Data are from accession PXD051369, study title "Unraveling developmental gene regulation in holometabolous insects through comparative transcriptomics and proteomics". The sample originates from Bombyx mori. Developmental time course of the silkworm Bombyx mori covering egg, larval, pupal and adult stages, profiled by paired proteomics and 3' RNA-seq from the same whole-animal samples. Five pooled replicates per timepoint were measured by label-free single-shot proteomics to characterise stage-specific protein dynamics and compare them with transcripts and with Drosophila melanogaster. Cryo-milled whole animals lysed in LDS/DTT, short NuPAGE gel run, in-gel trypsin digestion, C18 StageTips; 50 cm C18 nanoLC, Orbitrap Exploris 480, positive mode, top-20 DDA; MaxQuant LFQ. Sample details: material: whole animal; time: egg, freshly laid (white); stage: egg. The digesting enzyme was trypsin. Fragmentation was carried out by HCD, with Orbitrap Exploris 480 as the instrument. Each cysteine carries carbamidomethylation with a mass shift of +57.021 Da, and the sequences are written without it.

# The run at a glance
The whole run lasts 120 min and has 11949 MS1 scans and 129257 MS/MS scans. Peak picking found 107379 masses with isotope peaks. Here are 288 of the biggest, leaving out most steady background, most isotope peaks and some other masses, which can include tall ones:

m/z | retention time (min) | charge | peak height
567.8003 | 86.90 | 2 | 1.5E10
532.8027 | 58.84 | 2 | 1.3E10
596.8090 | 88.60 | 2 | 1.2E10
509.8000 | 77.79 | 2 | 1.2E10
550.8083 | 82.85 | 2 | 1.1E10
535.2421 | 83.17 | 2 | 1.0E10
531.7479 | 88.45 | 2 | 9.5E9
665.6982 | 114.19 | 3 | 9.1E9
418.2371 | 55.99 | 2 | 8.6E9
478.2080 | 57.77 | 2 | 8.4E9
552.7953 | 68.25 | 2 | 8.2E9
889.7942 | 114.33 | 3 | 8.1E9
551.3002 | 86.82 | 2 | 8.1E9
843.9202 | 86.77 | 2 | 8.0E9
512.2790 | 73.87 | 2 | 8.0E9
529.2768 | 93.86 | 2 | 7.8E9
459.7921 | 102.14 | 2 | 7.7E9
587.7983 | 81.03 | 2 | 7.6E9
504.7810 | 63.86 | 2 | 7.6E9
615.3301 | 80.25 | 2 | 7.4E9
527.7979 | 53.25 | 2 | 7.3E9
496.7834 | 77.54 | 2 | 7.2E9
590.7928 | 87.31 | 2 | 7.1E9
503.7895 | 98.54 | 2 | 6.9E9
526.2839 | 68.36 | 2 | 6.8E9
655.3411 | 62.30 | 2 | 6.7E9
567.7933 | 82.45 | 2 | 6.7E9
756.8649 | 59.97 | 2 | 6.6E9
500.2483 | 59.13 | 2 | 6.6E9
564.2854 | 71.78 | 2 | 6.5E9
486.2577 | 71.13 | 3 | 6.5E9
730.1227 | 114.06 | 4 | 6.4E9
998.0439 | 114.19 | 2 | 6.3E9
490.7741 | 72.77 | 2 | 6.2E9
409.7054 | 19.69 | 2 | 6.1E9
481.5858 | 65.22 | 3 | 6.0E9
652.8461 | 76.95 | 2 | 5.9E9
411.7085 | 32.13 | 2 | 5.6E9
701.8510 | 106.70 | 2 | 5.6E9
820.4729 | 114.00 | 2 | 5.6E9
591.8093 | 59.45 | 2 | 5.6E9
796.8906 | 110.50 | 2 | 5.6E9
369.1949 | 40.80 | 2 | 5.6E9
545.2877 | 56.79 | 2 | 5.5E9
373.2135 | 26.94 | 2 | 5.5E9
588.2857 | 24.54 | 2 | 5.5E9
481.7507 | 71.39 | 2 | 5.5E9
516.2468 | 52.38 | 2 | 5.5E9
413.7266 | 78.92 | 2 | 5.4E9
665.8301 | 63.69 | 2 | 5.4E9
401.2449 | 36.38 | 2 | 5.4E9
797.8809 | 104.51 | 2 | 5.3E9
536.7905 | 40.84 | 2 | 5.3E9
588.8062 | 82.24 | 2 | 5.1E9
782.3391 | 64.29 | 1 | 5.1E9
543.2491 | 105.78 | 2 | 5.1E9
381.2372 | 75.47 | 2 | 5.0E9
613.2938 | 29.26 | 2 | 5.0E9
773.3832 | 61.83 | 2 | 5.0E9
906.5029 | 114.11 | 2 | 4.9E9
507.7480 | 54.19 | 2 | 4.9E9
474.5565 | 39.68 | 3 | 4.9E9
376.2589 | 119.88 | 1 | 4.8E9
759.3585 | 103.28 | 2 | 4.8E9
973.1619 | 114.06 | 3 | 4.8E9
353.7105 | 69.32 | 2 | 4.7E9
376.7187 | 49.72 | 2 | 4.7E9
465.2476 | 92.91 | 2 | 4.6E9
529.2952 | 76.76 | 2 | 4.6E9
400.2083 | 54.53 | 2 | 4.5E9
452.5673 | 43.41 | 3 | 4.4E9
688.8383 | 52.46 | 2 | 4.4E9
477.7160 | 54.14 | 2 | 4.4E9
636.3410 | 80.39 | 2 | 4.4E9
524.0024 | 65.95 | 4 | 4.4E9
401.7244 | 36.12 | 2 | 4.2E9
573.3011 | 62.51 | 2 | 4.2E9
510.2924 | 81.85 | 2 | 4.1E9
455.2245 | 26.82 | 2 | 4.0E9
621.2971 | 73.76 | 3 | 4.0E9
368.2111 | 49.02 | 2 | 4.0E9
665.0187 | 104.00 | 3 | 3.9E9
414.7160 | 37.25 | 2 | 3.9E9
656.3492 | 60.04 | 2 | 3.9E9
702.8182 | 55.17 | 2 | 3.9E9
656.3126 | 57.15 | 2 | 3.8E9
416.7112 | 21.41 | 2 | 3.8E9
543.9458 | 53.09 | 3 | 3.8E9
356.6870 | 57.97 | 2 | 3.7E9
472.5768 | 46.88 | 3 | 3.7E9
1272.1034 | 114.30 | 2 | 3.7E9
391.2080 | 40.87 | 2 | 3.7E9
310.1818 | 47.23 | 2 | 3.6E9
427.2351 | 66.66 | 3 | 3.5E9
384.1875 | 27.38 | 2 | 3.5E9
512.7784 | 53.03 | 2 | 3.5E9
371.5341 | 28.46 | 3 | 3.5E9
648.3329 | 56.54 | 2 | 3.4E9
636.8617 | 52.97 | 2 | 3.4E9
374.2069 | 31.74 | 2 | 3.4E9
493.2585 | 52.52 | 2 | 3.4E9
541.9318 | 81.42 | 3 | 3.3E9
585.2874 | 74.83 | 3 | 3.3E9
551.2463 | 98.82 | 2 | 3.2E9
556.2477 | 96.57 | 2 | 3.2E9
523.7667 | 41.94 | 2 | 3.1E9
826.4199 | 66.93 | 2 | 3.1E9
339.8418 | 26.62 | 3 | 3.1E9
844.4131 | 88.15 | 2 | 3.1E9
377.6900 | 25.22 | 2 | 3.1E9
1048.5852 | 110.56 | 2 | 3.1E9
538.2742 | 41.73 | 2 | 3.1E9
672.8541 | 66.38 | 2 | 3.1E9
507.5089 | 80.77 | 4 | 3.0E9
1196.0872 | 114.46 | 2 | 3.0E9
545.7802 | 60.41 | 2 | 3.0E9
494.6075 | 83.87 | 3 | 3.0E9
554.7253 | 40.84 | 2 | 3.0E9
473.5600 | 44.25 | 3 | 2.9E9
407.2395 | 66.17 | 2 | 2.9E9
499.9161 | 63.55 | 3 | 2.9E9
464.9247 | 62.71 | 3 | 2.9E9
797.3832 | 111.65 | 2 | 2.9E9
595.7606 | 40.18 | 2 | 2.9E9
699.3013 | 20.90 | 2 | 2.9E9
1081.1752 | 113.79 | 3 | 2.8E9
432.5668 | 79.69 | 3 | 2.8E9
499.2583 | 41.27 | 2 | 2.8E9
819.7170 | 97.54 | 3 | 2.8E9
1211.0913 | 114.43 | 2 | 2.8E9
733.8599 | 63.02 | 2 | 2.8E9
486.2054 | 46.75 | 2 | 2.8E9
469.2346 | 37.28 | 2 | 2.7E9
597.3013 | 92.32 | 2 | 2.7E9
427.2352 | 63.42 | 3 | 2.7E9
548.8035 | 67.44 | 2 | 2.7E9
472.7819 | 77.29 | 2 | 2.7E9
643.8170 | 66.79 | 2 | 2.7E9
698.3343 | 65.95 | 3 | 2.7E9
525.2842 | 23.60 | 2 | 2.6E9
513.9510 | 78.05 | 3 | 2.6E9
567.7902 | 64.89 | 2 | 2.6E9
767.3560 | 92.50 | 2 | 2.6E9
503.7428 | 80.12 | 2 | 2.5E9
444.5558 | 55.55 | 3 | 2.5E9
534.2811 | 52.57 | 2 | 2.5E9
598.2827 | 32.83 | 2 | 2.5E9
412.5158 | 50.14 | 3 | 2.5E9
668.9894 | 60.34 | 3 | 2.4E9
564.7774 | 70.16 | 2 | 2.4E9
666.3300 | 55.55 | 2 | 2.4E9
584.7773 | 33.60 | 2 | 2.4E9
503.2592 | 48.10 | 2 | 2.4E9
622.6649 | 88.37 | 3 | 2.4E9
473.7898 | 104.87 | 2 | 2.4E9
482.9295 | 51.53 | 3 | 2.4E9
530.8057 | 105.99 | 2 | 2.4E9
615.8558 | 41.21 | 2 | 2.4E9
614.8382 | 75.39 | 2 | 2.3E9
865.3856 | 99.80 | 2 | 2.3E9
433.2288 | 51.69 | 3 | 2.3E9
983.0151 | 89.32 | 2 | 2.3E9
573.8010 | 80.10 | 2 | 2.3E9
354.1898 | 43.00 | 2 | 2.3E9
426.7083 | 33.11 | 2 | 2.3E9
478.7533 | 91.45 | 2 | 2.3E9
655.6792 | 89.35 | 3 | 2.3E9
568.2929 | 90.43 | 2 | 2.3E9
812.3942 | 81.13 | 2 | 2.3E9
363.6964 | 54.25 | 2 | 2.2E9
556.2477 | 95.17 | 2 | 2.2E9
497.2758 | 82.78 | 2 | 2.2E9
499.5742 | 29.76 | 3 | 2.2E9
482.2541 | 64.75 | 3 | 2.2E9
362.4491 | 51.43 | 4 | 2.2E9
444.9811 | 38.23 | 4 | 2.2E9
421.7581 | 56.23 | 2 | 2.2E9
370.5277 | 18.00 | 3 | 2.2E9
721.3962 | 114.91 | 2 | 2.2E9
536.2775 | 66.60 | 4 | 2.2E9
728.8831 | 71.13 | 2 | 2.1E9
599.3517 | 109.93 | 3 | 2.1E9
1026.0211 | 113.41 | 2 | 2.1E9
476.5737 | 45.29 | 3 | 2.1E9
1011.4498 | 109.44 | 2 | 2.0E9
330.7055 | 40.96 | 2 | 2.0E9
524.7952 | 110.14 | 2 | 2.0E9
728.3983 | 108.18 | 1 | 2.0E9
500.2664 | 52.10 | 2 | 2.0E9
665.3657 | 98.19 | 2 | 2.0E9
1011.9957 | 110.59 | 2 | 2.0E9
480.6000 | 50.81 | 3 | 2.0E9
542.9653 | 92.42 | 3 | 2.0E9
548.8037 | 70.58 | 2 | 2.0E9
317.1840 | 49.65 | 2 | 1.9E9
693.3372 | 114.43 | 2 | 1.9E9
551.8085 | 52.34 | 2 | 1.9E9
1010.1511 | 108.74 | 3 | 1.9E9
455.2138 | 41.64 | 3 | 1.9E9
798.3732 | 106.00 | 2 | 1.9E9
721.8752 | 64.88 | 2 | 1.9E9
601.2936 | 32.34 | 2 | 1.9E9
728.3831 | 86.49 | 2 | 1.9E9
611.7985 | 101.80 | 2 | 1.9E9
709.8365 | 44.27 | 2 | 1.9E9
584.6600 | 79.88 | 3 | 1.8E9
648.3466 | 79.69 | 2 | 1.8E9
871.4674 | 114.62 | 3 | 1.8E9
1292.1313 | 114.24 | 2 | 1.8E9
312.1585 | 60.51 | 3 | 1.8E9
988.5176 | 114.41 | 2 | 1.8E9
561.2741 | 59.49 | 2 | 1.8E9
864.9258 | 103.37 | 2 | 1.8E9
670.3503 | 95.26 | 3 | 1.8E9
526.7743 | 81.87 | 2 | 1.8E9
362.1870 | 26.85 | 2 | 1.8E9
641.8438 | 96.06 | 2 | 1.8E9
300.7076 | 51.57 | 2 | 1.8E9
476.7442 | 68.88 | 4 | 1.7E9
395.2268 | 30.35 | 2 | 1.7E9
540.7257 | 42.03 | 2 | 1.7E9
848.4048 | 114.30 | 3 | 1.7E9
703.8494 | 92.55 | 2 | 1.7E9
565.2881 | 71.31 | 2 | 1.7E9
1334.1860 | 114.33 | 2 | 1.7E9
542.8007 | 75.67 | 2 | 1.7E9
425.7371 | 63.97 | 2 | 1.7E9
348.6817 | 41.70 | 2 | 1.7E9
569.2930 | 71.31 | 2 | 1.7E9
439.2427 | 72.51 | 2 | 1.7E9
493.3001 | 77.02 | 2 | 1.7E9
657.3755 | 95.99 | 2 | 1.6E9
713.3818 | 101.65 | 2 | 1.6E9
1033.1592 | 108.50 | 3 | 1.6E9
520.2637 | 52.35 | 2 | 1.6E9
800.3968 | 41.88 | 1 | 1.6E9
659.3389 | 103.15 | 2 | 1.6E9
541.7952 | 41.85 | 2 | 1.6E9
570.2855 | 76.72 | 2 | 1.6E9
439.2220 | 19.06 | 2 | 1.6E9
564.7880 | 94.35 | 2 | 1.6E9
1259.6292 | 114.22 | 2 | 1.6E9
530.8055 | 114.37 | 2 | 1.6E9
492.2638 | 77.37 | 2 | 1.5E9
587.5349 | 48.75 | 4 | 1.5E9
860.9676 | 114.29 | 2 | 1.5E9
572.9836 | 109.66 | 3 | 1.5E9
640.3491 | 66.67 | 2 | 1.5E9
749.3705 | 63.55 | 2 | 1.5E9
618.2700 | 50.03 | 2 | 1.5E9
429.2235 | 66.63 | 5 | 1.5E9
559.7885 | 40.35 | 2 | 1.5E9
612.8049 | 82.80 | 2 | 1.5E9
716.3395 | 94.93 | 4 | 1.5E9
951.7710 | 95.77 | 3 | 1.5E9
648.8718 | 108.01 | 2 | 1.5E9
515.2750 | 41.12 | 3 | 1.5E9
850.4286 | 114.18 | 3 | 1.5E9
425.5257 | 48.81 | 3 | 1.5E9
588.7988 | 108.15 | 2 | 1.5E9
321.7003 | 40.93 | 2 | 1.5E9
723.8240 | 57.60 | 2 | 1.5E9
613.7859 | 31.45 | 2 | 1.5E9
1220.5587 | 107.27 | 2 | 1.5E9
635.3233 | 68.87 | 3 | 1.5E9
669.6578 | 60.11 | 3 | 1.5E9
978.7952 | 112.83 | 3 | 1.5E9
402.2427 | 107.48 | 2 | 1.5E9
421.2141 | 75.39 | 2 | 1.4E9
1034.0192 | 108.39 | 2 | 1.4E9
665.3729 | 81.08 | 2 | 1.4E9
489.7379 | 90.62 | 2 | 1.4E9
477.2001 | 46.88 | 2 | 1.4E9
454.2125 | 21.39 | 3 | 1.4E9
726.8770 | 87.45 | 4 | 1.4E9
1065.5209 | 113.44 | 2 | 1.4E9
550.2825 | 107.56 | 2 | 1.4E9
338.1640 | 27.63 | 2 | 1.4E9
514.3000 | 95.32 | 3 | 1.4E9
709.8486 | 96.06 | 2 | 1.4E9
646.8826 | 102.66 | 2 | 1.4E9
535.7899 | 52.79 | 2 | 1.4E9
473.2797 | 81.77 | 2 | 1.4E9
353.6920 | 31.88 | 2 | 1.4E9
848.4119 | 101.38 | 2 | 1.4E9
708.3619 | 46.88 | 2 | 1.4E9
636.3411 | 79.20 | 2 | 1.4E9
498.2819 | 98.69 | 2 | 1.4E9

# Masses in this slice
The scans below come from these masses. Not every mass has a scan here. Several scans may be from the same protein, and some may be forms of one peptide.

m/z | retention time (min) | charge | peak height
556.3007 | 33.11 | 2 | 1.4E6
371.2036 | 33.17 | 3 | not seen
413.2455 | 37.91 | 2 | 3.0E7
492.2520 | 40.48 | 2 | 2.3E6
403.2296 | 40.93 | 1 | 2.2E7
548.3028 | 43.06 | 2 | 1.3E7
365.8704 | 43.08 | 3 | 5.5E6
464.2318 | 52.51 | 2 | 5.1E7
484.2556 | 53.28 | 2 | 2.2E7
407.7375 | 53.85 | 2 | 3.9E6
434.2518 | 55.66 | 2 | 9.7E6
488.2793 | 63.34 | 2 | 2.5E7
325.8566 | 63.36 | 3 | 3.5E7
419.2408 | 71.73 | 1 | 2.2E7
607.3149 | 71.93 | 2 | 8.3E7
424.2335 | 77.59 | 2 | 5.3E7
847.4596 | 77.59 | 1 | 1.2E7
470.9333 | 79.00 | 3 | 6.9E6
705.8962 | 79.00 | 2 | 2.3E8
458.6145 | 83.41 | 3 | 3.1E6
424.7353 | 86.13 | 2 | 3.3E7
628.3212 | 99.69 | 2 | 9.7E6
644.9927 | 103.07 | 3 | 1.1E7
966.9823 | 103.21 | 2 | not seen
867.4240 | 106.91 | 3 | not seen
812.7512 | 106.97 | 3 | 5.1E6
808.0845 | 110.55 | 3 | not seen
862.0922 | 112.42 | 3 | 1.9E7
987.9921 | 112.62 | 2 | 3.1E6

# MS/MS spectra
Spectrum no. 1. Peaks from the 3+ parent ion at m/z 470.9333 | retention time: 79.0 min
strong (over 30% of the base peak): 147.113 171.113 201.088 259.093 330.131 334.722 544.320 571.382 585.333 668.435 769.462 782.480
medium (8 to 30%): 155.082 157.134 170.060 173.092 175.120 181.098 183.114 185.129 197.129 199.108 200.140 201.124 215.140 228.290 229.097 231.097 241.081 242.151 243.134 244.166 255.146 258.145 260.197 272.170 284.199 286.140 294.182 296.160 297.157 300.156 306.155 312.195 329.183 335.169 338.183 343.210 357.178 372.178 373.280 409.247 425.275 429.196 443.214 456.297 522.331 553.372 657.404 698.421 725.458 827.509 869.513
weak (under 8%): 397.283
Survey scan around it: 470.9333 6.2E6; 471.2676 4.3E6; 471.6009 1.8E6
Labelled peaks: {"y_1 +K": 147.11, "y_2 +I": 260.20, "y_3 +L": 373.28, "y_5 +PT": 571.38, "y_6 +P": 668.44, "y_6++": 334.72, "y_7 +G": 725.46, "y_8 +G": 782.48, "y_9 +S": 869.51, "b_2 +VA": 171.11, "b_3 +E": 300.16, "b_4 +E": 429.20, "y_5-H2O": 553.37, "int. LSG": 258.15, "int. PTL-H2O": 294.18, "int. PPT": 296.16, "int. PTL": 312.20, "int. AEE": 330.13, "int. EEL": 372.18, "int. PPTL": 409.25, "int. PTLI": 425.28, "int. AEEL": 443.21, "int. PPTLI": 522.33}
Match: VAEELSGGPPTLIK 0.99

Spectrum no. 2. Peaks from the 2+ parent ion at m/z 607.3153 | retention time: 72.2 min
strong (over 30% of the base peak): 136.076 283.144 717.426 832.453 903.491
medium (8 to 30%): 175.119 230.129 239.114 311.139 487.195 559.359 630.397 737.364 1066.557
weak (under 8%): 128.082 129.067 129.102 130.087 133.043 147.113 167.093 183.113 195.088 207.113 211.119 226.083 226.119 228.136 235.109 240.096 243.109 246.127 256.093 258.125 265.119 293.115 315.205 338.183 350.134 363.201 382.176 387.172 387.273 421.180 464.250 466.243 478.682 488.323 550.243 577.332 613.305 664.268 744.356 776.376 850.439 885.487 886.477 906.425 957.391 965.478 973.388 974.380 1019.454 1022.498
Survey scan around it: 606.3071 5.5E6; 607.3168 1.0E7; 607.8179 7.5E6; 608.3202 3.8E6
Labelled peaks: {"y_1 +R": 175.12, "y_3 +LV": 387.27, "y_4 +T": 488.32, "y_5 +A": 559.36, "y_6 +A": 630.40, "y_7 +S": 717.43, "y_8 +D": 832.45, "y_9 +A": 903.49, "y_10 +Y": 1066.56, "b_2 +FY": 311.14, "b_3 +A": 382.18, "y_9-H2O": 885.49, "a_2": 283.14, "int. YA-CO": 207.11, "int. YA": 235.11, "int. YAD": 350.13, "imm(Y)": 136.08}
Match: FYADSAATLVR 0.99

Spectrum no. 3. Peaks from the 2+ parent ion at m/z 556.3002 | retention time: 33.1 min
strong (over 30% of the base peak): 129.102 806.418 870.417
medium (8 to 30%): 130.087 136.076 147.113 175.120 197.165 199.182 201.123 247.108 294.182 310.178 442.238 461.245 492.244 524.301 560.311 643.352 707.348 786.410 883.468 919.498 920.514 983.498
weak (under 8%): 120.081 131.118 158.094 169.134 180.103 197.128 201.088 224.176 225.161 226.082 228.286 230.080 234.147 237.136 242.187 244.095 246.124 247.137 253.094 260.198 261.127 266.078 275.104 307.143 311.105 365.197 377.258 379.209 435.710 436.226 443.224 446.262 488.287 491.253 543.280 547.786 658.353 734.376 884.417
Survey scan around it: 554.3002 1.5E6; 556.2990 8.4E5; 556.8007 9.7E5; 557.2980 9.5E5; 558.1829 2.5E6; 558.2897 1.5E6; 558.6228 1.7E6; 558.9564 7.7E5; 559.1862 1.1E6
Labelled peaks: {"y_1 +R": 175.12, "y_4 +GQT": 461.25, "y_5 +V": 560.31, "y_6 +M(+15.99)": 707.35, "y_7 +Y": 870.42, "y_7++": 435.71, "y_8 +L": 983.50, "y_8++": 492.24, "b_2 +KL": 242.19, "y_1-NH3": 158.09, "y_5-NH3": 543.28, "y_6-CH4SO": 643.35, "y_7-CH4SO": 806.42, "y_8-CH4SO": 919.50, "b_2-H2O": 224.18, "b_2-NH3": 225.16, "b_4-CH4SO": 488.29, "a_3": 377.26, "precursor-CH4SO++": 524.30, "precursor-NH3++": 547.79, "imm(Y)": 136.08}
Match: KLYM(+15.99)VGQTR 0.99

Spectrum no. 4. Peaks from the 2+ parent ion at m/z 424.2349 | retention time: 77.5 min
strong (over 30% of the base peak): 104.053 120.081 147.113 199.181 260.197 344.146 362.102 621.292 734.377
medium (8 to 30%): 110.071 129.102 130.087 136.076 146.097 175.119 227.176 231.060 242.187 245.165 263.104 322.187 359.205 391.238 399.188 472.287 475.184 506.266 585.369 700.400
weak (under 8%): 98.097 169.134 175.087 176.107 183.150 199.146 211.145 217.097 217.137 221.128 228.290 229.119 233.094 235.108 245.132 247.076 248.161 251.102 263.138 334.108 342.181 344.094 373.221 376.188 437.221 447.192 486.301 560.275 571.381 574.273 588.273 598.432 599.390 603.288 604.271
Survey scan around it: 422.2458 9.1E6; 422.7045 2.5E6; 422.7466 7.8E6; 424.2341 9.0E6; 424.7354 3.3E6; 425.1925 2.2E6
Labelled peaks: {"y_1 +K": 147.11, "y_2 +L": 260.20, "y_3 +M": 391.24, "y_4 +D": 506.27, "y_5 +D": 621.29, "y_6 +L": 734.38, "b_2 +LL": 227.18, "b_5 +DDM": 588.27, "y_1-H2O": 129.10, "y_1-NH3": 130.09, "y_2-H2O": 242.19, "y_5-H2O": 603.29, "y_5-NH3": 604.27, "a_2": 199.18, "a_5": 560.28, "int. ML-CO": 217.14, "int. LD": 229.12, "int. DD": 231.06, "int. ML": 245.13, "int. DM": 247.08, "int. LDD": 344.15, "int. DDM": 362.10, "int. LDDM": 475.18, "imm(M)": 104.05}
Match: LLDDMLK 0.99

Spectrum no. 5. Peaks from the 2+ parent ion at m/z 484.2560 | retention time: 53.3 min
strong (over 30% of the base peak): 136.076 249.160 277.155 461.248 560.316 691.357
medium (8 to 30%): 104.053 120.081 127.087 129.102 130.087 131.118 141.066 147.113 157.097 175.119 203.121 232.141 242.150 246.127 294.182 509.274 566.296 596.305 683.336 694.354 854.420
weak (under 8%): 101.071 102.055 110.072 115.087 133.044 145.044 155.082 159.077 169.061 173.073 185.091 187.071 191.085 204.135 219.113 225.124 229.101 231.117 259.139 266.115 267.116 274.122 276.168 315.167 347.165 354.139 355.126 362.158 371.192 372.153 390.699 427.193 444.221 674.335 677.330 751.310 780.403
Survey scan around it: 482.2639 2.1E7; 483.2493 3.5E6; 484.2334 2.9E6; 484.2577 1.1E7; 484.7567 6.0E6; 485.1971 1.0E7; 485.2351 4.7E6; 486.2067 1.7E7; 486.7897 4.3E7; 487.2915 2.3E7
Relative to scan 3, this peptide measures about 144.09 Da lighter. Recurring here: that scan's y_1, y_4 and y_5.
Labelled peaks: {"y_1 +R": 175.12, "y_2 +T": 276.17, "y_4 +GQ": 461.25, "y_5 +V": 560.32, "y_6 +M": 691.36, "y_7 +Y": 854.42, "b_2 +LY": 277.16, "y_4-NH3": 444.22, "b_6-H2O": 674.34, "a_2": 249.16, "int. VG-CO": 129.10, "int. VG": 157.10, "int. MV-CO": 203.12, "int. MV": 231.12, "imm(Q)": 101.07, "imm(M)": 104.05, "imm(Y)": 136.08}
Match: LYMVGQTR 0.99

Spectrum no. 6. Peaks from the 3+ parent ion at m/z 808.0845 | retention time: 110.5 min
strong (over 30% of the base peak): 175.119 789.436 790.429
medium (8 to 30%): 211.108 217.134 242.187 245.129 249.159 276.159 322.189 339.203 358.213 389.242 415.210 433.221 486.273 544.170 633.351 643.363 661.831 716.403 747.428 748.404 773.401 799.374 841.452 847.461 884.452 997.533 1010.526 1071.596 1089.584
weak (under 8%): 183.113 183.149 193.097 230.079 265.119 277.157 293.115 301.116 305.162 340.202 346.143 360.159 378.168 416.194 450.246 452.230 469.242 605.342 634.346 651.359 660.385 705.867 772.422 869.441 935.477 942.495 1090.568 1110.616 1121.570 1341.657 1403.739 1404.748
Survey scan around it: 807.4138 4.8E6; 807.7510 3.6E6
Labelled peaks: {"y_2 +KE": 276.16, "y_3 +L": 389.24, "y_7": 847.46, "y_8 +Y": 1010.53, "b_2 +KL": 242.19, "b_8": 884.45, "b_9 +L": 997.53, "b_10 +I": 1110.62, "b_13++ +DNA": 705.87, "b_12-NH3++": 661.83}
Match: KLGVQNEDLIDNAYVDMLLKE as its M+2 isotope 0.90

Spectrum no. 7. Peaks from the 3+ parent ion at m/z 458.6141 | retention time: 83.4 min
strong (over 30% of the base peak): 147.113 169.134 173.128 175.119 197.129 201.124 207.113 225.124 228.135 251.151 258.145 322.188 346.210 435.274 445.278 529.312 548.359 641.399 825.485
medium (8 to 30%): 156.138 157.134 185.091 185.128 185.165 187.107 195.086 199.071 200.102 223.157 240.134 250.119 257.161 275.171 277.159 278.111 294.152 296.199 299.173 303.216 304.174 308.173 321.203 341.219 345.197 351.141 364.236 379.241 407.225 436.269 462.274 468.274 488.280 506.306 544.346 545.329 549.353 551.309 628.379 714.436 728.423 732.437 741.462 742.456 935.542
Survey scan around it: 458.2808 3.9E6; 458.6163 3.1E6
Labelled peaks: -
Match: no reliable match

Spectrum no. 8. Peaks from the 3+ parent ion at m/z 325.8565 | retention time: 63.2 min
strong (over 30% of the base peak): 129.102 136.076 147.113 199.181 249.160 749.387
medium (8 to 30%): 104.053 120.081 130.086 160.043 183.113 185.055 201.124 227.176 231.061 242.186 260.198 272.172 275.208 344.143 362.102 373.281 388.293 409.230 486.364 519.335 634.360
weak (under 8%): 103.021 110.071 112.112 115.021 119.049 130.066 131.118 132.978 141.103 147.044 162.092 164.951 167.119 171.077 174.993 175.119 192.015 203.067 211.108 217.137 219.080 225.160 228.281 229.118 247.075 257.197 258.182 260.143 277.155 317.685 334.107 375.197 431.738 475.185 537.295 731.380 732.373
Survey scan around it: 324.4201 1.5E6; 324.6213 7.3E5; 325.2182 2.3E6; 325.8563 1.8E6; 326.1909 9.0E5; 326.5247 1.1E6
Compared with scan 4, the neutral mass is about 128.09 Da heavier. The peaks in common include scan 4's b_2 and y_1. Shifted by that mass: that scan's y_2 to 388.29 (y_3 here), y_3 to 519.34 (y_4 here), y_4 to 634.36 (y_5 here), y_5 to 749.39 (y_6 here).
Labelled peaks: {"y_1 +K": 147.11, "y_2 +K": 275.21, "y_3 +L": 388.29, "y_4 +M": 519.34, "y_5 +D": 634.36, "y_5++": 317.69, "y_6 +D": 749.39, "y_6++": 375.20, "y_7++ +L": 431.74, "b_2 +LL": 227.18, "y_1-H2O": 129.10, "y_1-NH3": 130.09, "y_2-H2O": 257.20, "y_2-NH3": 258.18, "y_6-H2O": 731.38, "a_2": 199.18, "int. LDD": 344.14, "int. DDM": 362.10, "int. LDDM": 475.19, "imm(M)": 104.05}
Match: LLDDMLKK 0.99

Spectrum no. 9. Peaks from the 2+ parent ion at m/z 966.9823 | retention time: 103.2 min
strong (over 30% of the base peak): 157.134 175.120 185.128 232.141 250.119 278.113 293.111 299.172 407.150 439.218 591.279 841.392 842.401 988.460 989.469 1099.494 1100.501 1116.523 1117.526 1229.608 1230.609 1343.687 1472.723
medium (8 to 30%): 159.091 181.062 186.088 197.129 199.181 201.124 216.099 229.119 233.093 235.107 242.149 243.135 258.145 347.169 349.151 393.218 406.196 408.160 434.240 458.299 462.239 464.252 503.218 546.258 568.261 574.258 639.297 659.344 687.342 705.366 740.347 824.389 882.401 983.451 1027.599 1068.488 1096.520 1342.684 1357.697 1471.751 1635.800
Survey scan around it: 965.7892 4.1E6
Labelled peaks: {"y_3 +YEK": 439.22, "y_4 +E": 568.26, "y_5 +A": 639.30, "y_6 +T": 740.35, "y_7 +T": 841.39, "y_8 +F": 988.46, "y_9 +Q": 1116.52, "y_10 +L": 1229.61, "y_11 +L": 1342.68, "y_12 +E": 1471.75, "b_2 +LA": 185.13, "b_3 +N": 299.17, "b_4 +Y": 462.24, "b_5 +E": 591.28, "y_2-H2O": 258.15, "y_9-NH3": 1099.49, "b_5-NH3": 574.26, "b_6-NH3": 687.34, "a_2": 157.13, "a_4": 434.24, "int. ANY": 349.15, "int. YEL": 406.20, "y_7 isotope": 842.40, "y_9-NH3 isotope": 1100.50}
Match: LANYELLQFTTAEYEK 0.99

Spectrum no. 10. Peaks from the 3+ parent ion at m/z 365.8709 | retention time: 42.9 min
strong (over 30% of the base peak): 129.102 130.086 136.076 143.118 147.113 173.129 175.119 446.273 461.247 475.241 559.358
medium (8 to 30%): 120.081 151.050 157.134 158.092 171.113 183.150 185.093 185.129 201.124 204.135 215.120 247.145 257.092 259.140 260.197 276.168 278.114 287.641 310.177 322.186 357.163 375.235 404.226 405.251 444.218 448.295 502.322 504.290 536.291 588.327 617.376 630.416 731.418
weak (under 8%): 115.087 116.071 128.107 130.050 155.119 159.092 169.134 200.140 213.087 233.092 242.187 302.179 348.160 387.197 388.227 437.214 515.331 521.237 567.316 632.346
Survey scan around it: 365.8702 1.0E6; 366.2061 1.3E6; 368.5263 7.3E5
Against scan 3, the neutral mass is about 15.99 Da lighter. The peaks in common include that scan's b_2, y_1 and y_4.
Labelled peaks: {"y_1 +R": 175.12, "y_2 +T": 276.17, "y_3 +Q": 404.23, "y_4 +G": 461.25, "b_2 +KL": 242.19, "b_3 +Y": 405.25, "b_4 +M": 536.29, "y_1-NH3": 158.09, "y_2-NH3": 259.14, "y_3-NH3": 387.20, "y_4-NH3": 444.22, "b_3-NH3": 388.23, "imm(Y)": 136.08}
Match: KLYMVGQTR 0.99

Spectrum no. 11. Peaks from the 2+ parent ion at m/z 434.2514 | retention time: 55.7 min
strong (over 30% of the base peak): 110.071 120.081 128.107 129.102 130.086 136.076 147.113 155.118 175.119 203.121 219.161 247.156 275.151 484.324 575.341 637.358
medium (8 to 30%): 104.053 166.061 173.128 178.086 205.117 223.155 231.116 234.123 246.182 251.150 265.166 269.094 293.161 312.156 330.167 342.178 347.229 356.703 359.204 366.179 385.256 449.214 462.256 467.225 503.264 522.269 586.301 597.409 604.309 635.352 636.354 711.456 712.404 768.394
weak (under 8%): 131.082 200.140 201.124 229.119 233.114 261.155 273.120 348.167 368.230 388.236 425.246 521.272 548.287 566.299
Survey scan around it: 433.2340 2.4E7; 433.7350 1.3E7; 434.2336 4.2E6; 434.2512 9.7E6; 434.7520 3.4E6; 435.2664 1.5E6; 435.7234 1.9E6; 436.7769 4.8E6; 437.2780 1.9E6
Labelled peaks: {"y_1 +K": 147.11, "y_2 +V": 246.18, "y_3 +T": 347.23, "y_4 +D": 462.26, "y_5 +I": 575.34, "y_6 +H": 712.40, "y_6++": 356.70, "b_2 +(+42.01)-IH": 293.16, "b_4 +ID": 521.27, "y_1-H2O": 129.10, "y_1-NH3": 130.09, "b_2-H2O": 275.15, "b_3-H2O": 388.24, "b_4-H2O": 503.26, "b_5-H2O": 604.31, "a_1": 128.11, "a_2": 265.17, "precursor-H2O++": 425.25, "int. TV-CO": 173.13, "int. TV": 201.12, "int. HI-CO": 223.16, "int. ID": 229.12, "int. HI": 251.15, "int. IDT-H2O": 312.16, "int. IDT": 330.17, "int. HID": 366.18, "int. HIDT": 467.23, "imm(H)": 110.07}
Match: (+42.01)-IHIDTVK 0.90

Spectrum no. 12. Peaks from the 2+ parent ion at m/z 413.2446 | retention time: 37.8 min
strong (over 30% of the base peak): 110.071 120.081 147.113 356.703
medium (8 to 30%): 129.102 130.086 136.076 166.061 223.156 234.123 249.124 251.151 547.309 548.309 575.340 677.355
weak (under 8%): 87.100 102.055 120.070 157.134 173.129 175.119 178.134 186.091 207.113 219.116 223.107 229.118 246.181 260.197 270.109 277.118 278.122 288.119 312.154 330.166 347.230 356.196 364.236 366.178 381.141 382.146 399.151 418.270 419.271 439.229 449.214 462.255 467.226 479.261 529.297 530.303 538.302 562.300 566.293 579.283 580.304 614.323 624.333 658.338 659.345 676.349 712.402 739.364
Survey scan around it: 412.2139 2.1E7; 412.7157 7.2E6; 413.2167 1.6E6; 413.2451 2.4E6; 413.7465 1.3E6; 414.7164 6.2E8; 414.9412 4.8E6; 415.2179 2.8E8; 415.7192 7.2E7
Compared with scan 11, the neutral mass is about 42.01 Da lighter. Shared peaks include that scan's y_1, y_2, y_3, y_4, y_5, y_6 and y_6++. Shifted by that mass: scan 11's b_2 to 251.15, b_4 to 479.26.
Labelled peaks: {"y_1 +K": 147.11, "y_2 +V": 246.18, "y_3 +T": 347.23, "y_4 +D": 462.26, "y_5 +I": 575.34, "y_6 +H": 712.40, "y_6++": 356.70, "b_2 +IH": 251.15, "b_3 +I": 364.24, "b_4 +D": 479.26, "b_5 +T": 580.30, "y_1-H2O": 129.10, "y_1-NH3": 130.09, "b_5-H2O": 562.30, "a_2": 223.16, "int. IDT-H2O": 312.15, "int. IDT": 330.17, "int. HID": 366.18, "int. HIDT": 467.23, "imm(H)": 110.07}
Match: IHIDTVK 0.99

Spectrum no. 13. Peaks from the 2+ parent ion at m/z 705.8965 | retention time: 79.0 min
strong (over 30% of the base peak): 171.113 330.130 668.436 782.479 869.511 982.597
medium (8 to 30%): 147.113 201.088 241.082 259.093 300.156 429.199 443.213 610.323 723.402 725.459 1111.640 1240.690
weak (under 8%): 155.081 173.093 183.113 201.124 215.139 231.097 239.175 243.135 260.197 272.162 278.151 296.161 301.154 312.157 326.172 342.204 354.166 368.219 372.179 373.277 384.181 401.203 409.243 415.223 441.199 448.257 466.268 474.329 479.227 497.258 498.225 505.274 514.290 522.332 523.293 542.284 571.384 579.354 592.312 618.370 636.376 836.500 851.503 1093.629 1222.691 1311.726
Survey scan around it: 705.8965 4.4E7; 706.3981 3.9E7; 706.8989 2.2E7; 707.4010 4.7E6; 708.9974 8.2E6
The same neutral mass as scan 1, in a different charge state and at about the same time. Recurring here: that scan's y_1, y_2, y_3, y_5, y_6, y_7, y_8 and y_9.
Labelled peaks: {"y_1 +K": 147.11, "y_2 +I": 260.20, "y_3 +L": 373.28, "y_4 +T": 474.33, "y_5 +P": 571.38, "y_6 +P": 668.44, "y_7 +G": 725.46, "y_8 +G": 782.48, "y_9 +S": 869.51, "y_10 +L": 982.60, "y_11 +E": 1111.64, "y_12 +E": 1240.69, "y_13 +A": 1311.73, "b_2 +VA": 171.11, "b_3 +E": 300.16, "b_4 +E": 429.20, "b_5 +L": 542.28, "y_9-H2O": 851.50, "y_11-H2O": 1093.63, "a_3": 272.16, "a_4": 401.20, "a_5": 514.29, "int. GP": 155.08, "int. AE-CO": 173.09, "int. LS-H2O": 183.11, "int. AE": 201.09, "int. LS": 201.12, "int. TL": 215.14, "int. EE-CO": 231.10, "int. EE-H2O": 241.08, "int. EL": 243.14, "int. EE": 259.09, "int. PPT-H2O": 278.15, "int. PPT": 296.16, "int. AEE": 330.13, "int. EEL-H2O": 354.17, "int. EEL": 372.18, "int. PPTL": 409.24, "int. AEEL": 443.21, "int. PPTLI": 522.33}
Match: VAEELSGGPPTLIK 0.99

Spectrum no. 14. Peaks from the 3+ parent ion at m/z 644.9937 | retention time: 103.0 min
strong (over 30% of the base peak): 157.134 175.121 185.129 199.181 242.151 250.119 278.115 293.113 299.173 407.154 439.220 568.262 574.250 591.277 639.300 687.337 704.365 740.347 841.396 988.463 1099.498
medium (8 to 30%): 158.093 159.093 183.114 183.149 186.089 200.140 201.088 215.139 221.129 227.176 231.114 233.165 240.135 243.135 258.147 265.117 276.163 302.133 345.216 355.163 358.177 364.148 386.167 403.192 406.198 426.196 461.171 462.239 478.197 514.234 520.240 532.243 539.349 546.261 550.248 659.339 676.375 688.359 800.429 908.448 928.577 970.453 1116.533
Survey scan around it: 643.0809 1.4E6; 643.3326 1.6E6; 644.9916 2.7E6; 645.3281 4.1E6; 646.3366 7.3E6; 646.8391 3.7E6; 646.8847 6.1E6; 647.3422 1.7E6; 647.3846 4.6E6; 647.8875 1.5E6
The same neutral mass as scan 9, in a different charge state and at about the same time. Recurring here: scan 9's b_5, y_3, y_4, y_5, y_6, y_7, y_8 and y_9.
Labelled peaks: {"y_3 +YEK": 439.22, "y_4 +E": 568.26, "y_5 +A": 639.30, "y_6 +T": 740.35, "y_7 +T": 841.40, "y_8 +F": 988.46, "y_9 +Q": 1116.53, "b_2 +LA": 185.13, "b_3 +N": 299.17, "b_4 +Y": 462.24, "b_5 +E": 591.28, "b_6 +L": 704.37, "y_2-H2O": 258.15, "y_4-H2O": 550.25, "y_8-H2O": 970.45, "y_9-NH3": 1099.50, "b_5-NH3": 574.25, "b_6-NH3": 687.34, "b_7-NH3": 800.43, "a_2": 157.13, "int. AN-CO": 158.09, "int. AN": 186.09, "int. LL-CO": 199.18, "int. AE": 201.09, "int. EL-CO": 215.14, "int. LL": 227.18, "int. LQ": 242.15, "int. EL": 243.14, "int. NY-CO": 250.12, "int. YE-CO": 265.12, "int. NY": 278.12, "int. YE": 293.11, "int. TAE": 302.13, "int. AEY": 364.15, "int. YEL": 406.20, "int. ANYE": 478.20, "int. NYEL": 520.24}
Match: LANYELLQFTTAEYEK 0.99

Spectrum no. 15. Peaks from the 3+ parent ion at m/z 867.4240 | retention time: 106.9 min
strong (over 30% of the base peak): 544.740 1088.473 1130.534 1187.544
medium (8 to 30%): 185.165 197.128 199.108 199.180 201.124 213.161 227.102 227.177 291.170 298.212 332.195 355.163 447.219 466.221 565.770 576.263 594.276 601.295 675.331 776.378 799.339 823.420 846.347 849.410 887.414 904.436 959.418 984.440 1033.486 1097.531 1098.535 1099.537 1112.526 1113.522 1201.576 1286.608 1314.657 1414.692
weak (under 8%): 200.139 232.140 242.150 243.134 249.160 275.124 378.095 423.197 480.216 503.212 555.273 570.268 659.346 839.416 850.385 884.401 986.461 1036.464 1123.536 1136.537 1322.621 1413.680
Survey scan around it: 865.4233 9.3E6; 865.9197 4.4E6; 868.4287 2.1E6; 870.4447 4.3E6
Labelled peaks: {"y_3 +GQK": 332.20, "y_4 +D": 447.22, "y_5 +E": 576.26, "y_6 +V": 675.33, "y_7 +T": 776.38, "y_8 +Q": 904.44, "y_9 +E": 1033.49, "y_10 +P": 1130.53, "y_10++": 565.77, "y_11 +A": 1201.58, "y_11++": 601.30, "y_12 +L": 1314.66, "b_4": 423.20, "b_5 +F": 570.27, "b_7 +M(+15.99)E": 846.35, "b_8++ +L": 480.22, "b_9 +E": 1088.47, "b_9++": 544.74, "b_10 +V": 1187.54, "b_10++": 594.28, "b_11 +V": 1286.61, "y_8-NH3": 887.41, "y_10-H2O": 1112.53, "b_10-CH4SO": 1123.54, "a_2": 201.12, "int. VL-CO": 185.17, "int. PE-CO": 199.11, "int. VL": 213.16, "int. PE": 227.10, "int. EL": 243.13, "int. PEQ": 355.16, "y_10-H2O isotope": 1113.52}
Match: DLGHFM(+15.99)ELEVVLAPEQTVEDGQK 0.99

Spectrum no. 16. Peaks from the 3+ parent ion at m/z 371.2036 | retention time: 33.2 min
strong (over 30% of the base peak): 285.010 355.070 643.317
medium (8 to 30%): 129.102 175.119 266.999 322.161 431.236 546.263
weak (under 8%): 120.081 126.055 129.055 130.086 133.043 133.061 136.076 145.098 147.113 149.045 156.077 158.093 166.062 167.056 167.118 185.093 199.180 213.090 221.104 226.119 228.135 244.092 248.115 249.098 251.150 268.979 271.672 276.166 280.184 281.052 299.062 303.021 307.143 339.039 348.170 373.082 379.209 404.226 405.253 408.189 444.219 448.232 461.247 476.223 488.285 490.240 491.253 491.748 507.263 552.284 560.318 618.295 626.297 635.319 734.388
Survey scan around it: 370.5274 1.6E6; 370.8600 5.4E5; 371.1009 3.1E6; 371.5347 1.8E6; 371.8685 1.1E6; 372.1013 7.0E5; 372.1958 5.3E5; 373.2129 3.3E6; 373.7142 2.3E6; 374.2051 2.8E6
Same neutral mass as scan 3, at another charge and at about the same time. Shared peaks include scan 3's y_1, y_4 and y_5.
Labelled peaks: {"y_1 +R": 175.12, "y_2 +T": 276.17, "y_3 +Q": 404.23, "y_4 +G": 461.25, "y_5 +V": 560.32, "b_3 +KLY": 405.25, "b_4 +M(+15.99)": 552.28, "y_1-NH3": 158.09, "y_4-NH3": 444.22, "b_4-CH4SO": 488.29, "imm(Y)": 136.08}
Match: KLYM(+15.99)VGQTR 0.90
Probably co-isolated: IQHVQVTCK (3+, m/z 371.53): y_1 147.11, y_2 307.14, b_3 379.21, y_3 408.19, y_4 507.26, y_5 635.32, y_6 734.39

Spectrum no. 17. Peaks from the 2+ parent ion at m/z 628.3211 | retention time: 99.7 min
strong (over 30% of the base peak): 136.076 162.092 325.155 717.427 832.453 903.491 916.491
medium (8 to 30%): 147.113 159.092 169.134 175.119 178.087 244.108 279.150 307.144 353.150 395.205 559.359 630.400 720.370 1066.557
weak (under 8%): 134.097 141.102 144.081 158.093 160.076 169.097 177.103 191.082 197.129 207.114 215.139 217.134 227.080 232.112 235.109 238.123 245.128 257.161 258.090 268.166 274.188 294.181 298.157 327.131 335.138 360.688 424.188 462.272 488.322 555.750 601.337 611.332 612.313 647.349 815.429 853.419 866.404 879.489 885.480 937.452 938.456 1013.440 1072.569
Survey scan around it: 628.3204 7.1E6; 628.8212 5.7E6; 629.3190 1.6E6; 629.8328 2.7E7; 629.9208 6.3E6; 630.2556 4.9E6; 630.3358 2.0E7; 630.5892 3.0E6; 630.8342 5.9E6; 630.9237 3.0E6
Compared with scan 2, this peptide measures about 42.01 Da heavier. Recurring here: scan 2's y_1, y_4, y_5, y_6, y_7, y_8, y_9 and y_10. Shifted by that mass: scan 2's b_2 to 353.15, b_3 to 424.19.
Labelled peaks: {"y_1 +R": 175.12, "y_2 +V": 274.19, "y_4 +TL": 488.32, "y_5 +A": 559.36, "y_6 +A": 630.40, "y_7 +S": 717.43, "y_8 +D": 832.45, "y_9 +A": 903.49, "y_10 +Y": 1066.56, "b_2 +(+42.01)-FY": 353.15, "b_3 +A": 424.19, "y_1-NH3": 158.09, "y_2-NH3": 257.16, "y_8-NH3": 815.43, "y_9-H2O": 885.48, "b_2-H2O": 335.14, "a_1": 162.09, "a_2": 325.16, "int. TL-H2O": 197.13, "int. YA-CO": 207.11, "int. TL": 215.14, "int. YA": 235.11, "imm(Y)": 136.08}
Match: (+42.01)-FYADSAATLVR 0.80

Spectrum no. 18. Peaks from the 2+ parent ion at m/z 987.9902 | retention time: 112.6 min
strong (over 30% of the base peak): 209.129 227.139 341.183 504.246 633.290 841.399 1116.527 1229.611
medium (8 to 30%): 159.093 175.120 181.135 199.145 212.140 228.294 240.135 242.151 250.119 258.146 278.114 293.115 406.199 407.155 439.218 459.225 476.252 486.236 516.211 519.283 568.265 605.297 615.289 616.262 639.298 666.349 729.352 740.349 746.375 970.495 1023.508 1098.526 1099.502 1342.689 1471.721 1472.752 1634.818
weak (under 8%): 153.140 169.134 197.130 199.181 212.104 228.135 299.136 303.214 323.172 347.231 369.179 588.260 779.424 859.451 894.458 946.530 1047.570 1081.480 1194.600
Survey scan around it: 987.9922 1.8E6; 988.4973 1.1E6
Compared with scan 14, the neutral mass is about 42.01 Da heavier. Shared peaks include that scan's y_3, y_4, y_5, y_6, y_7 and y_9. Shifted by that mass: scan 14's b_2 to 227.14, b_3 to 341.18, b_4 to 504.25, b_5 to 633.29, b_6 to 746.38.
Labelled peaks: {"y_3 +YEK": 439.22, "y_4 +E": 568.27, "y_5 +A": 639.30, "y_6 +T": 740.35, "y_7 +T": 841.40, "y_9 +QF": 1116.53, "y_10 +L": 1229.61, "y_11 +L": 1342.69, "y_12 +E": 1471.72, "y_13 +Y": 1634.82, "b_2 +(+42.01)-LA": 227.14, "b_3 +N": 341.18, "b_4 +Y": 504.25, "b_5 +E": 633.29, "b_6 +L": 746.38, "b_7 +L": 859.45, "y_2-H2O": 258.15, "y_9-H2O": 1098.53, "y_9-NH3": 1099.50, "b_2-H2O": 209.13, "b_3-H2O": 323.17, "b_4-H2O": 486.24, "b_5-H2O": 615.29, "b_5-NH3": 616.26, "b_6-NH3": 729.35, "b_8-NH3": 970.50, "a_2": 199.15, "a_4": 476.25, "a_5": 605.30, "int. LQ": 242.15, "int. NY-CO": 250.12, "int. NY": 278.11, "int. YE": 293.12, "int. YEL": 406.20, "int. NYE": 407.16, "int. YELL": 519.28}
Match: (+42.01)-LANYELLQFTTAEYEK 0.50

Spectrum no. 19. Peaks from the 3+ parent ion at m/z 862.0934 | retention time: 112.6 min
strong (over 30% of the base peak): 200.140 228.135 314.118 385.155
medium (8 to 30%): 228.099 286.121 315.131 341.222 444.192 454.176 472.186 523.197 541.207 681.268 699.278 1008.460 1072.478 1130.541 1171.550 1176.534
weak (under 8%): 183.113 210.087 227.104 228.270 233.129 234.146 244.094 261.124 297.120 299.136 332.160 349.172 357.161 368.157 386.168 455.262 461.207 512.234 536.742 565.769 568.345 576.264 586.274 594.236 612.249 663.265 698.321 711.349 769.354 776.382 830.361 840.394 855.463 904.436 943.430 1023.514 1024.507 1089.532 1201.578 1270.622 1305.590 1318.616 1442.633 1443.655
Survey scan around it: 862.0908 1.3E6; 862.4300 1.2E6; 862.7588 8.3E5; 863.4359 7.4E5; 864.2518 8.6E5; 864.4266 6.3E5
Relative to scan 15, the neutral mass is about 15.99 Da lighter. The peaks in common include that scan's y_5, y_7, y_8, y_10, y_10++ and y_11. Shifted by that mass, divided by the ion's charge: that scan's b_7 to 830.36, b_9 to 1072.48, b_9++ to 536.74, b_10 to 1171.55, b_10++ to 586.27.
Labelled peaks: {"y_5": 576.26, "y_7 +TV": 776.38, "y_8 +Q": 904.44, "y_10 +PE": 1130.54, "y_10++": 565.77, "y_11 +A": 1201.58, "b_7": 830.36, "b_8 +L": 943.43, "b_9 +E": 1072.48, "b_9++": 536.74, "b_10 +V": 1171.55, "b_10++": 586.27, "b_11 +V": 1270.62}
Match: DLGHFMELEVVLAPEQTVEDGQK 0.90

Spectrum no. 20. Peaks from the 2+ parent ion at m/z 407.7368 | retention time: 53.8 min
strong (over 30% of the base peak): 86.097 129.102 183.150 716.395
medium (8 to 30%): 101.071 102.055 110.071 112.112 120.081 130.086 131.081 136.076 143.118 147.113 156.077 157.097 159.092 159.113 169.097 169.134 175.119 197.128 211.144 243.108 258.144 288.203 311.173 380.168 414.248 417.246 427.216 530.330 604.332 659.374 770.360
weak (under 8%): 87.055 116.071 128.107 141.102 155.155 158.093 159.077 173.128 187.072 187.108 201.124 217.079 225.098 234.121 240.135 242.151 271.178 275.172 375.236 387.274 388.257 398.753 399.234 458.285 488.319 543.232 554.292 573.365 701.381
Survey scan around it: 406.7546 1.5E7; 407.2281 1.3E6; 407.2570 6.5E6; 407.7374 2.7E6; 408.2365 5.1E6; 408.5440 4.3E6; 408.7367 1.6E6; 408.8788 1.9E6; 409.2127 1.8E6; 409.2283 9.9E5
Labelled peaks: {"y_1 +K": 147.11, "y_2 +Q": 275.17, "y_3 +L": 388.26, "y_5 +SE": 604.33, "b_2 +(+26.02)-IA": 211.14, "b_4 +SE": 427.22, "y_1-H2O": 129.10, "y_1-NH3": 130.09, "y_2-NH3": 258.14, "a_1": 112.11, "a_2": 183.15, "imm(L/I)": 86.10, "imm(Q)": 101.07, "imm(E)": 102.06}
Match: (+26.02)-IASELQK 0.35

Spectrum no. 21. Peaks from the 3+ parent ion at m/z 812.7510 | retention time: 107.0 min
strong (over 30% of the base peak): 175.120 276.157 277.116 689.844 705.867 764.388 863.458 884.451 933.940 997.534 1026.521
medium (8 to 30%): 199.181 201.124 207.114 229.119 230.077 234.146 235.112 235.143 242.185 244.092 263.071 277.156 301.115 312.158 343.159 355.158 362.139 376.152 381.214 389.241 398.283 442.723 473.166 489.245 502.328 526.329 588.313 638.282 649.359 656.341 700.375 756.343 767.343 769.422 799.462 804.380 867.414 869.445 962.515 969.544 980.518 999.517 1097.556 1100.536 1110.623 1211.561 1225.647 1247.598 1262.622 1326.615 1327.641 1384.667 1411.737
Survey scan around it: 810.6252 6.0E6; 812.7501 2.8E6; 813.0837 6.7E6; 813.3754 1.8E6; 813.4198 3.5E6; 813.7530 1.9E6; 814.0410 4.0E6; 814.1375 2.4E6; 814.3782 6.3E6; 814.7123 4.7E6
Labelled peaks: {"y_2 +KE": 276.16, "y_3 +L": 389.24, "y_4 +L": 502.33, "y_5 +M(+15.99)": 649.36, "y_6 +D": 764.39, "y_7 +V": 863.46, "y_8 +Y": 1026.52, "y_9 +A": 1097.56, "y_11 +DN": 1326.62, "b_2 +KL": 242.19, "b_4 +GV": 398.28, "b_5 +Q": 526.33, "b_7 +NE": 769.42, "b_8 +D": 884.45, "b_8++": 442.72, "b_9 +L": 997.53, "b_10 +I": 1110.62, "b_11 +D": 1225.65, "b_13++ +NA": 705.87, "y_7-CH4SO": 799.46, "y_11-CH4SO": 1262.62, "b_8-NH3": 867.41, "b_9-NH3": 980.52, "a_9": 969.54, "int. DL-CO": 201.12, "int. DL": 229.12, "int. DN": 230.08, "int. NE": 244.09, "int. DM(+15.99)": 263.07, "int. DNA": 301.12, "int. VDM(+15.99)": 362.14, "int. DM(+15.99)L": 376.15}
Match: KLGVQNEDLIDNAYVDM(+15.99)LLKE 0.99

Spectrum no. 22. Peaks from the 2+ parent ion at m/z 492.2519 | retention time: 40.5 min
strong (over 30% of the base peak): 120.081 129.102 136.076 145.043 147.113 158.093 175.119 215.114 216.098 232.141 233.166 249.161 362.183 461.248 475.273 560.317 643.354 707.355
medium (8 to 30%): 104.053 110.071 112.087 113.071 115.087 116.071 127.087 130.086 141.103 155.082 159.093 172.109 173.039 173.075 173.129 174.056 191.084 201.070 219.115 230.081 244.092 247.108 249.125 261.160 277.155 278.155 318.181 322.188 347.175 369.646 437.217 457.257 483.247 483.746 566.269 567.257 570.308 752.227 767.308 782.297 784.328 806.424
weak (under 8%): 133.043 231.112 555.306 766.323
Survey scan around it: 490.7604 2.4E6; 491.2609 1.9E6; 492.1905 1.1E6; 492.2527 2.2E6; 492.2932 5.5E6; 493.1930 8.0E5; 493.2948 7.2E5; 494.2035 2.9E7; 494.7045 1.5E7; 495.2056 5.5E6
Compared with scan 5, the neutral mass is about 15.99 Da heavier. Recurring here: scan 5's b_2, y_1, y_4 and y_5. Moved by the same mass: that scan's y_6 to 707.36.
Labelled peaks: {"y_1 +R": 175.12, "y_4 +GQT": 461.25, "y_5 +V": 560.32, "y_6 +M(+15.99)": 707.36, "b_2 +LY": 277.16, "y_1-NH3": 158.09, "y_6-CH4SO": 643.35, "a_2": 249.16, "precursor-H2O++": 483.25, "precursor-NH3++": 483.75, "imm(M)": 104.05, "imm(R-NH3)": 112.09, "imm(Y)": 136.08}
Match: LYM(+15.99)VGQTR 0.98

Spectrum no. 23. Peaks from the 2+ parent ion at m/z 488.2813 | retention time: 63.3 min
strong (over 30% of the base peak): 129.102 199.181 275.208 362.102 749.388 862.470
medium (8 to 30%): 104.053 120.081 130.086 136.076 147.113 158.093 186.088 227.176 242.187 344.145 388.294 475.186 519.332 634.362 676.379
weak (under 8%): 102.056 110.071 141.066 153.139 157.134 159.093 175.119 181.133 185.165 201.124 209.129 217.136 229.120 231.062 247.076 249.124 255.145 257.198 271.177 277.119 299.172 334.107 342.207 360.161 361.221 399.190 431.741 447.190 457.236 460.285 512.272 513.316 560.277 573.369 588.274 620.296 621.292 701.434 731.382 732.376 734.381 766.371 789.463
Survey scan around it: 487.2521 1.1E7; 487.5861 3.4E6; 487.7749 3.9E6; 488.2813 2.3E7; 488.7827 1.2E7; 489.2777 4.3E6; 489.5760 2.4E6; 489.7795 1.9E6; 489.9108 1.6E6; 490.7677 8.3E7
The same neutral mass as scan 8, at another charge and at about the same time. Shared peaks include that scan's b_2, y_1, y_2, y_3, y_4, y_5, y_6 and y_7++.
Labelled peaks: {"y_1 +K": 147.11, "y_2 +K": 275.21, "y_3 +L": 388.29, "y_4 +M": 519.33, "y_5 +D": 634.36, "y_6 +D": 749.39, "y_7 +L": 862.47, "y_7++": 431.74, "b_2 +LL": 227.18, "b_3 +D": 342.21, "b_4 +D": 457.24, "b_5 +M": 588.27, "y_1-H2O": 129.10, "y_1-NH3": 130.09, "y_2-H2O": 257.20, "y_6-H2O": 731.38, "a_2": 199.18, "a_5": 560.28, "int. LD-CO": 201.12, "int. LD": 229.12, "int. DD": 231.06, "int. LK": 242.19, "int. DM": 247.08, "int. LDD": 344.15, "int. DML": 360.16, "int. DDM": 362.10, "int. LDDM": 475.19, "imm(M)": 104.05}
Match: LLDDMLKK 0.99
Probably co-isolated: NAIYGLAPR (2+, m/z 487.78): y_1 175.12, b_2 186.09, b_3 299.17, y_5 513.32, y_6 676.38, y_7 789.46

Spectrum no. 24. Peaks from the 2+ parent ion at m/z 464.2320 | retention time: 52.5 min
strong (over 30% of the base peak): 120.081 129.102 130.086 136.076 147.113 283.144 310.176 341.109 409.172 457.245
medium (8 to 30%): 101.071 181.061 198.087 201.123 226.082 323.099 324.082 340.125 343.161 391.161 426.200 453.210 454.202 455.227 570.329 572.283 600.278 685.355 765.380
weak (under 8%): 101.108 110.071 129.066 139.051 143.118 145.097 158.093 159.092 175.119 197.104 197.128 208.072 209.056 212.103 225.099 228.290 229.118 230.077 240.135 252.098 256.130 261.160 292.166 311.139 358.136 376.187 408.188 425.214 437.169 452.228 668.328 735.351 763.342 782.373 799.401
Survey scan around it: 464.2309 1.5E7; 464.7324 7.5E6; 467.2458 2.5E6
Labelled peaks: {"y_1 +K": 147.11, "y_2 +Y": 310.18, "y_3 +F": 457.25, "y_4 +I": 570.33, "y_5 +D": 685.36, "y_6 +N": 799.40, "b_3 +QND": 358.14, "y_1-H2O": 129.10, "y_1-NH3": 130.09, "y_2-H2O": 292.17, "y_5-NH3": 668.33, "y_6-NH3": 782.37, "b_2-H2O": 225.10, "b_2-NH3": 226.08, "b_3-H2O": 340.13, "b_3-NH3": 341.11, "b_4-H2O": 453.21, "b_5-H2O": 600.28, "b_6-H2O": 763.34, "a_1": 101.07, "precursor-H2O++": 455.23, "int. DI-CO": 201.12, "int. DI": 229.12, "int. ND": 230.08, "int. IF": 261.16, "int. FY-CO": 283.14, "int. FY": 311.14, "int. NDI": 343.16, "int. DIF": 376.19, "imm(K)": 101.11, "imm(F)": 120.08, "imm(Y)": 136.08}
Match: QNDIFYK 0.99

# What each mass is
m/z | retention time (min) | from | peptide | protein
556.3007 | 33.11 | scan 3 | KLYM(+15.99)VGQTR | Adenylate cyclase (Q2F5T9)
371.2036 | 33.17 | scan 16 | KLYM(+15.99)VGQTR | Adenylate cyclase (Q2F5T9)
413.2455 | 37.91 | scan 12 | IHIDTVK | Adenylate cyclase (Q2F5T9)
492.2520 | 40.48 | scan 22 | LYM(+15.99)VGQTR | Adenylate cyclase (Q2F5T9)
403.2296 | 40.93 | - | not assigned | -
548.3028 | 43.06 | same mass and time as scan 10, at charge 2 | KLYMVGQTR | Adenylate cyclase (Q2F5T9)
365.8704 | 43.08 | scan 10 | KLYMVGQTR | Adenylate cyclase (Q2F5T9)
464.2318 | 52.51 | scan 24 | QNDIFYK | Adenylate cyclase (Q2F5T9)
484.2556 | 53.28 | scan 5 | LYMVGQTR | Adenylate cyclase (Q2F5T9)
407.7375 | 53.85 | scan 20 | (+26.02)-IASELQK (only a guess) | Adenylate cyclase (Q2F5T9), if the peptide is right
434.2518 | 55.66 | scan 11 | (+42.01)-IHIDTVK | Adenylate cyclase (Q2F5T9)
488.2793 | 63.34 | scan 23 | LLDDMLKK | Adenylate cyclase (Q2F5T9)
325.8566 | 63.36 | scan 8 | LLDDMLKK | Adenylate cyclase (Q2F5T9)
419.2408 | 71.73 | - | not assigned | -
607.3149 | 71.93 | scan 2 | FYADSAATLVR | Adenylate cyclase (Q2F5T9)
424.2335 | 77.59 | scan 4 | LLDDMLK | Adenylate cyclase (Q2F5T9)
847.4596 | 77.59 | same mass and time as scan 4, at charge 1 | LLDDMLK | Adenylate cyclase (Q2F5T9)
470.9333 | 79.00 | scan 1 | VAEELSGGPPTLIK | Adenylate cyclase (Q2F5T9)
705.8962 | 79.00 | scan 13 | VAEELSGGPPTLIK | Adenylate cyclase (Q2F5T9)
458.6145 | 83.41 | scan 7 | not assigned | -
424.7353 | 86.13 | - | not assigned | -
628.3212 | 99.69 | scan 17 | (+42.01)-FYADSAATLVR (uncertain) | Adenylate cyclase (Q2F5T9), if the peptide is right
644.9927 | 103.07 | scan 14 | LANYELLQFTTAEYEK | Adenylate cyclase (Q2F5T9)
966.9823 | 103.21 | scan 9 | LANYELLQFTTAEYEK | Adenylate cyclase (Q2F5T9)
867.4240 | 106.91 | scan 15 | DLGHFM(+15.99)ELEVVLAPEQTVEDGQK | Adenylate cyclase (Q2F5T9)
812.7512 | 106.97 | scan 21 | KLGVQNEDLIDNAYVDM(+15.99)LLKE | Adenylate cyclase (Q2F5T9)
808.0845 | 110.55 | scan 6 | KLGVQNEDLIDNAYVDMLLKE as its M+2 isotope | Adenylate cyclase (Q2F5T9)
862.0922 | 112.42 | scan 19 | DLGHFMELEVVLAPEQTVEDGQK | Adenylate cyclase (Q2F5T9)
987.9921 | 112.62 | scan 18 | (+42.01)-LANYELLQFTTAEYEK (uncertain) | Adenylate cyclase (Q2F5T9), if the peptide is right

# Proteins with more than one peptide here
- Scans 1, 2, 3, 4, 5, 6, 8, 9, 10, 11, 12, 13, 14, 15, 16, 19, 21, 22, 23 and 24: 11 peptides of Adenylate cyclase (692922, Q2F5T9). These scans cover residues 19-39, 49-59, 70-85, 88-95, 108-146 and 154-174 of its 174 residues. Scans 17, 18 and 20 may belong here too.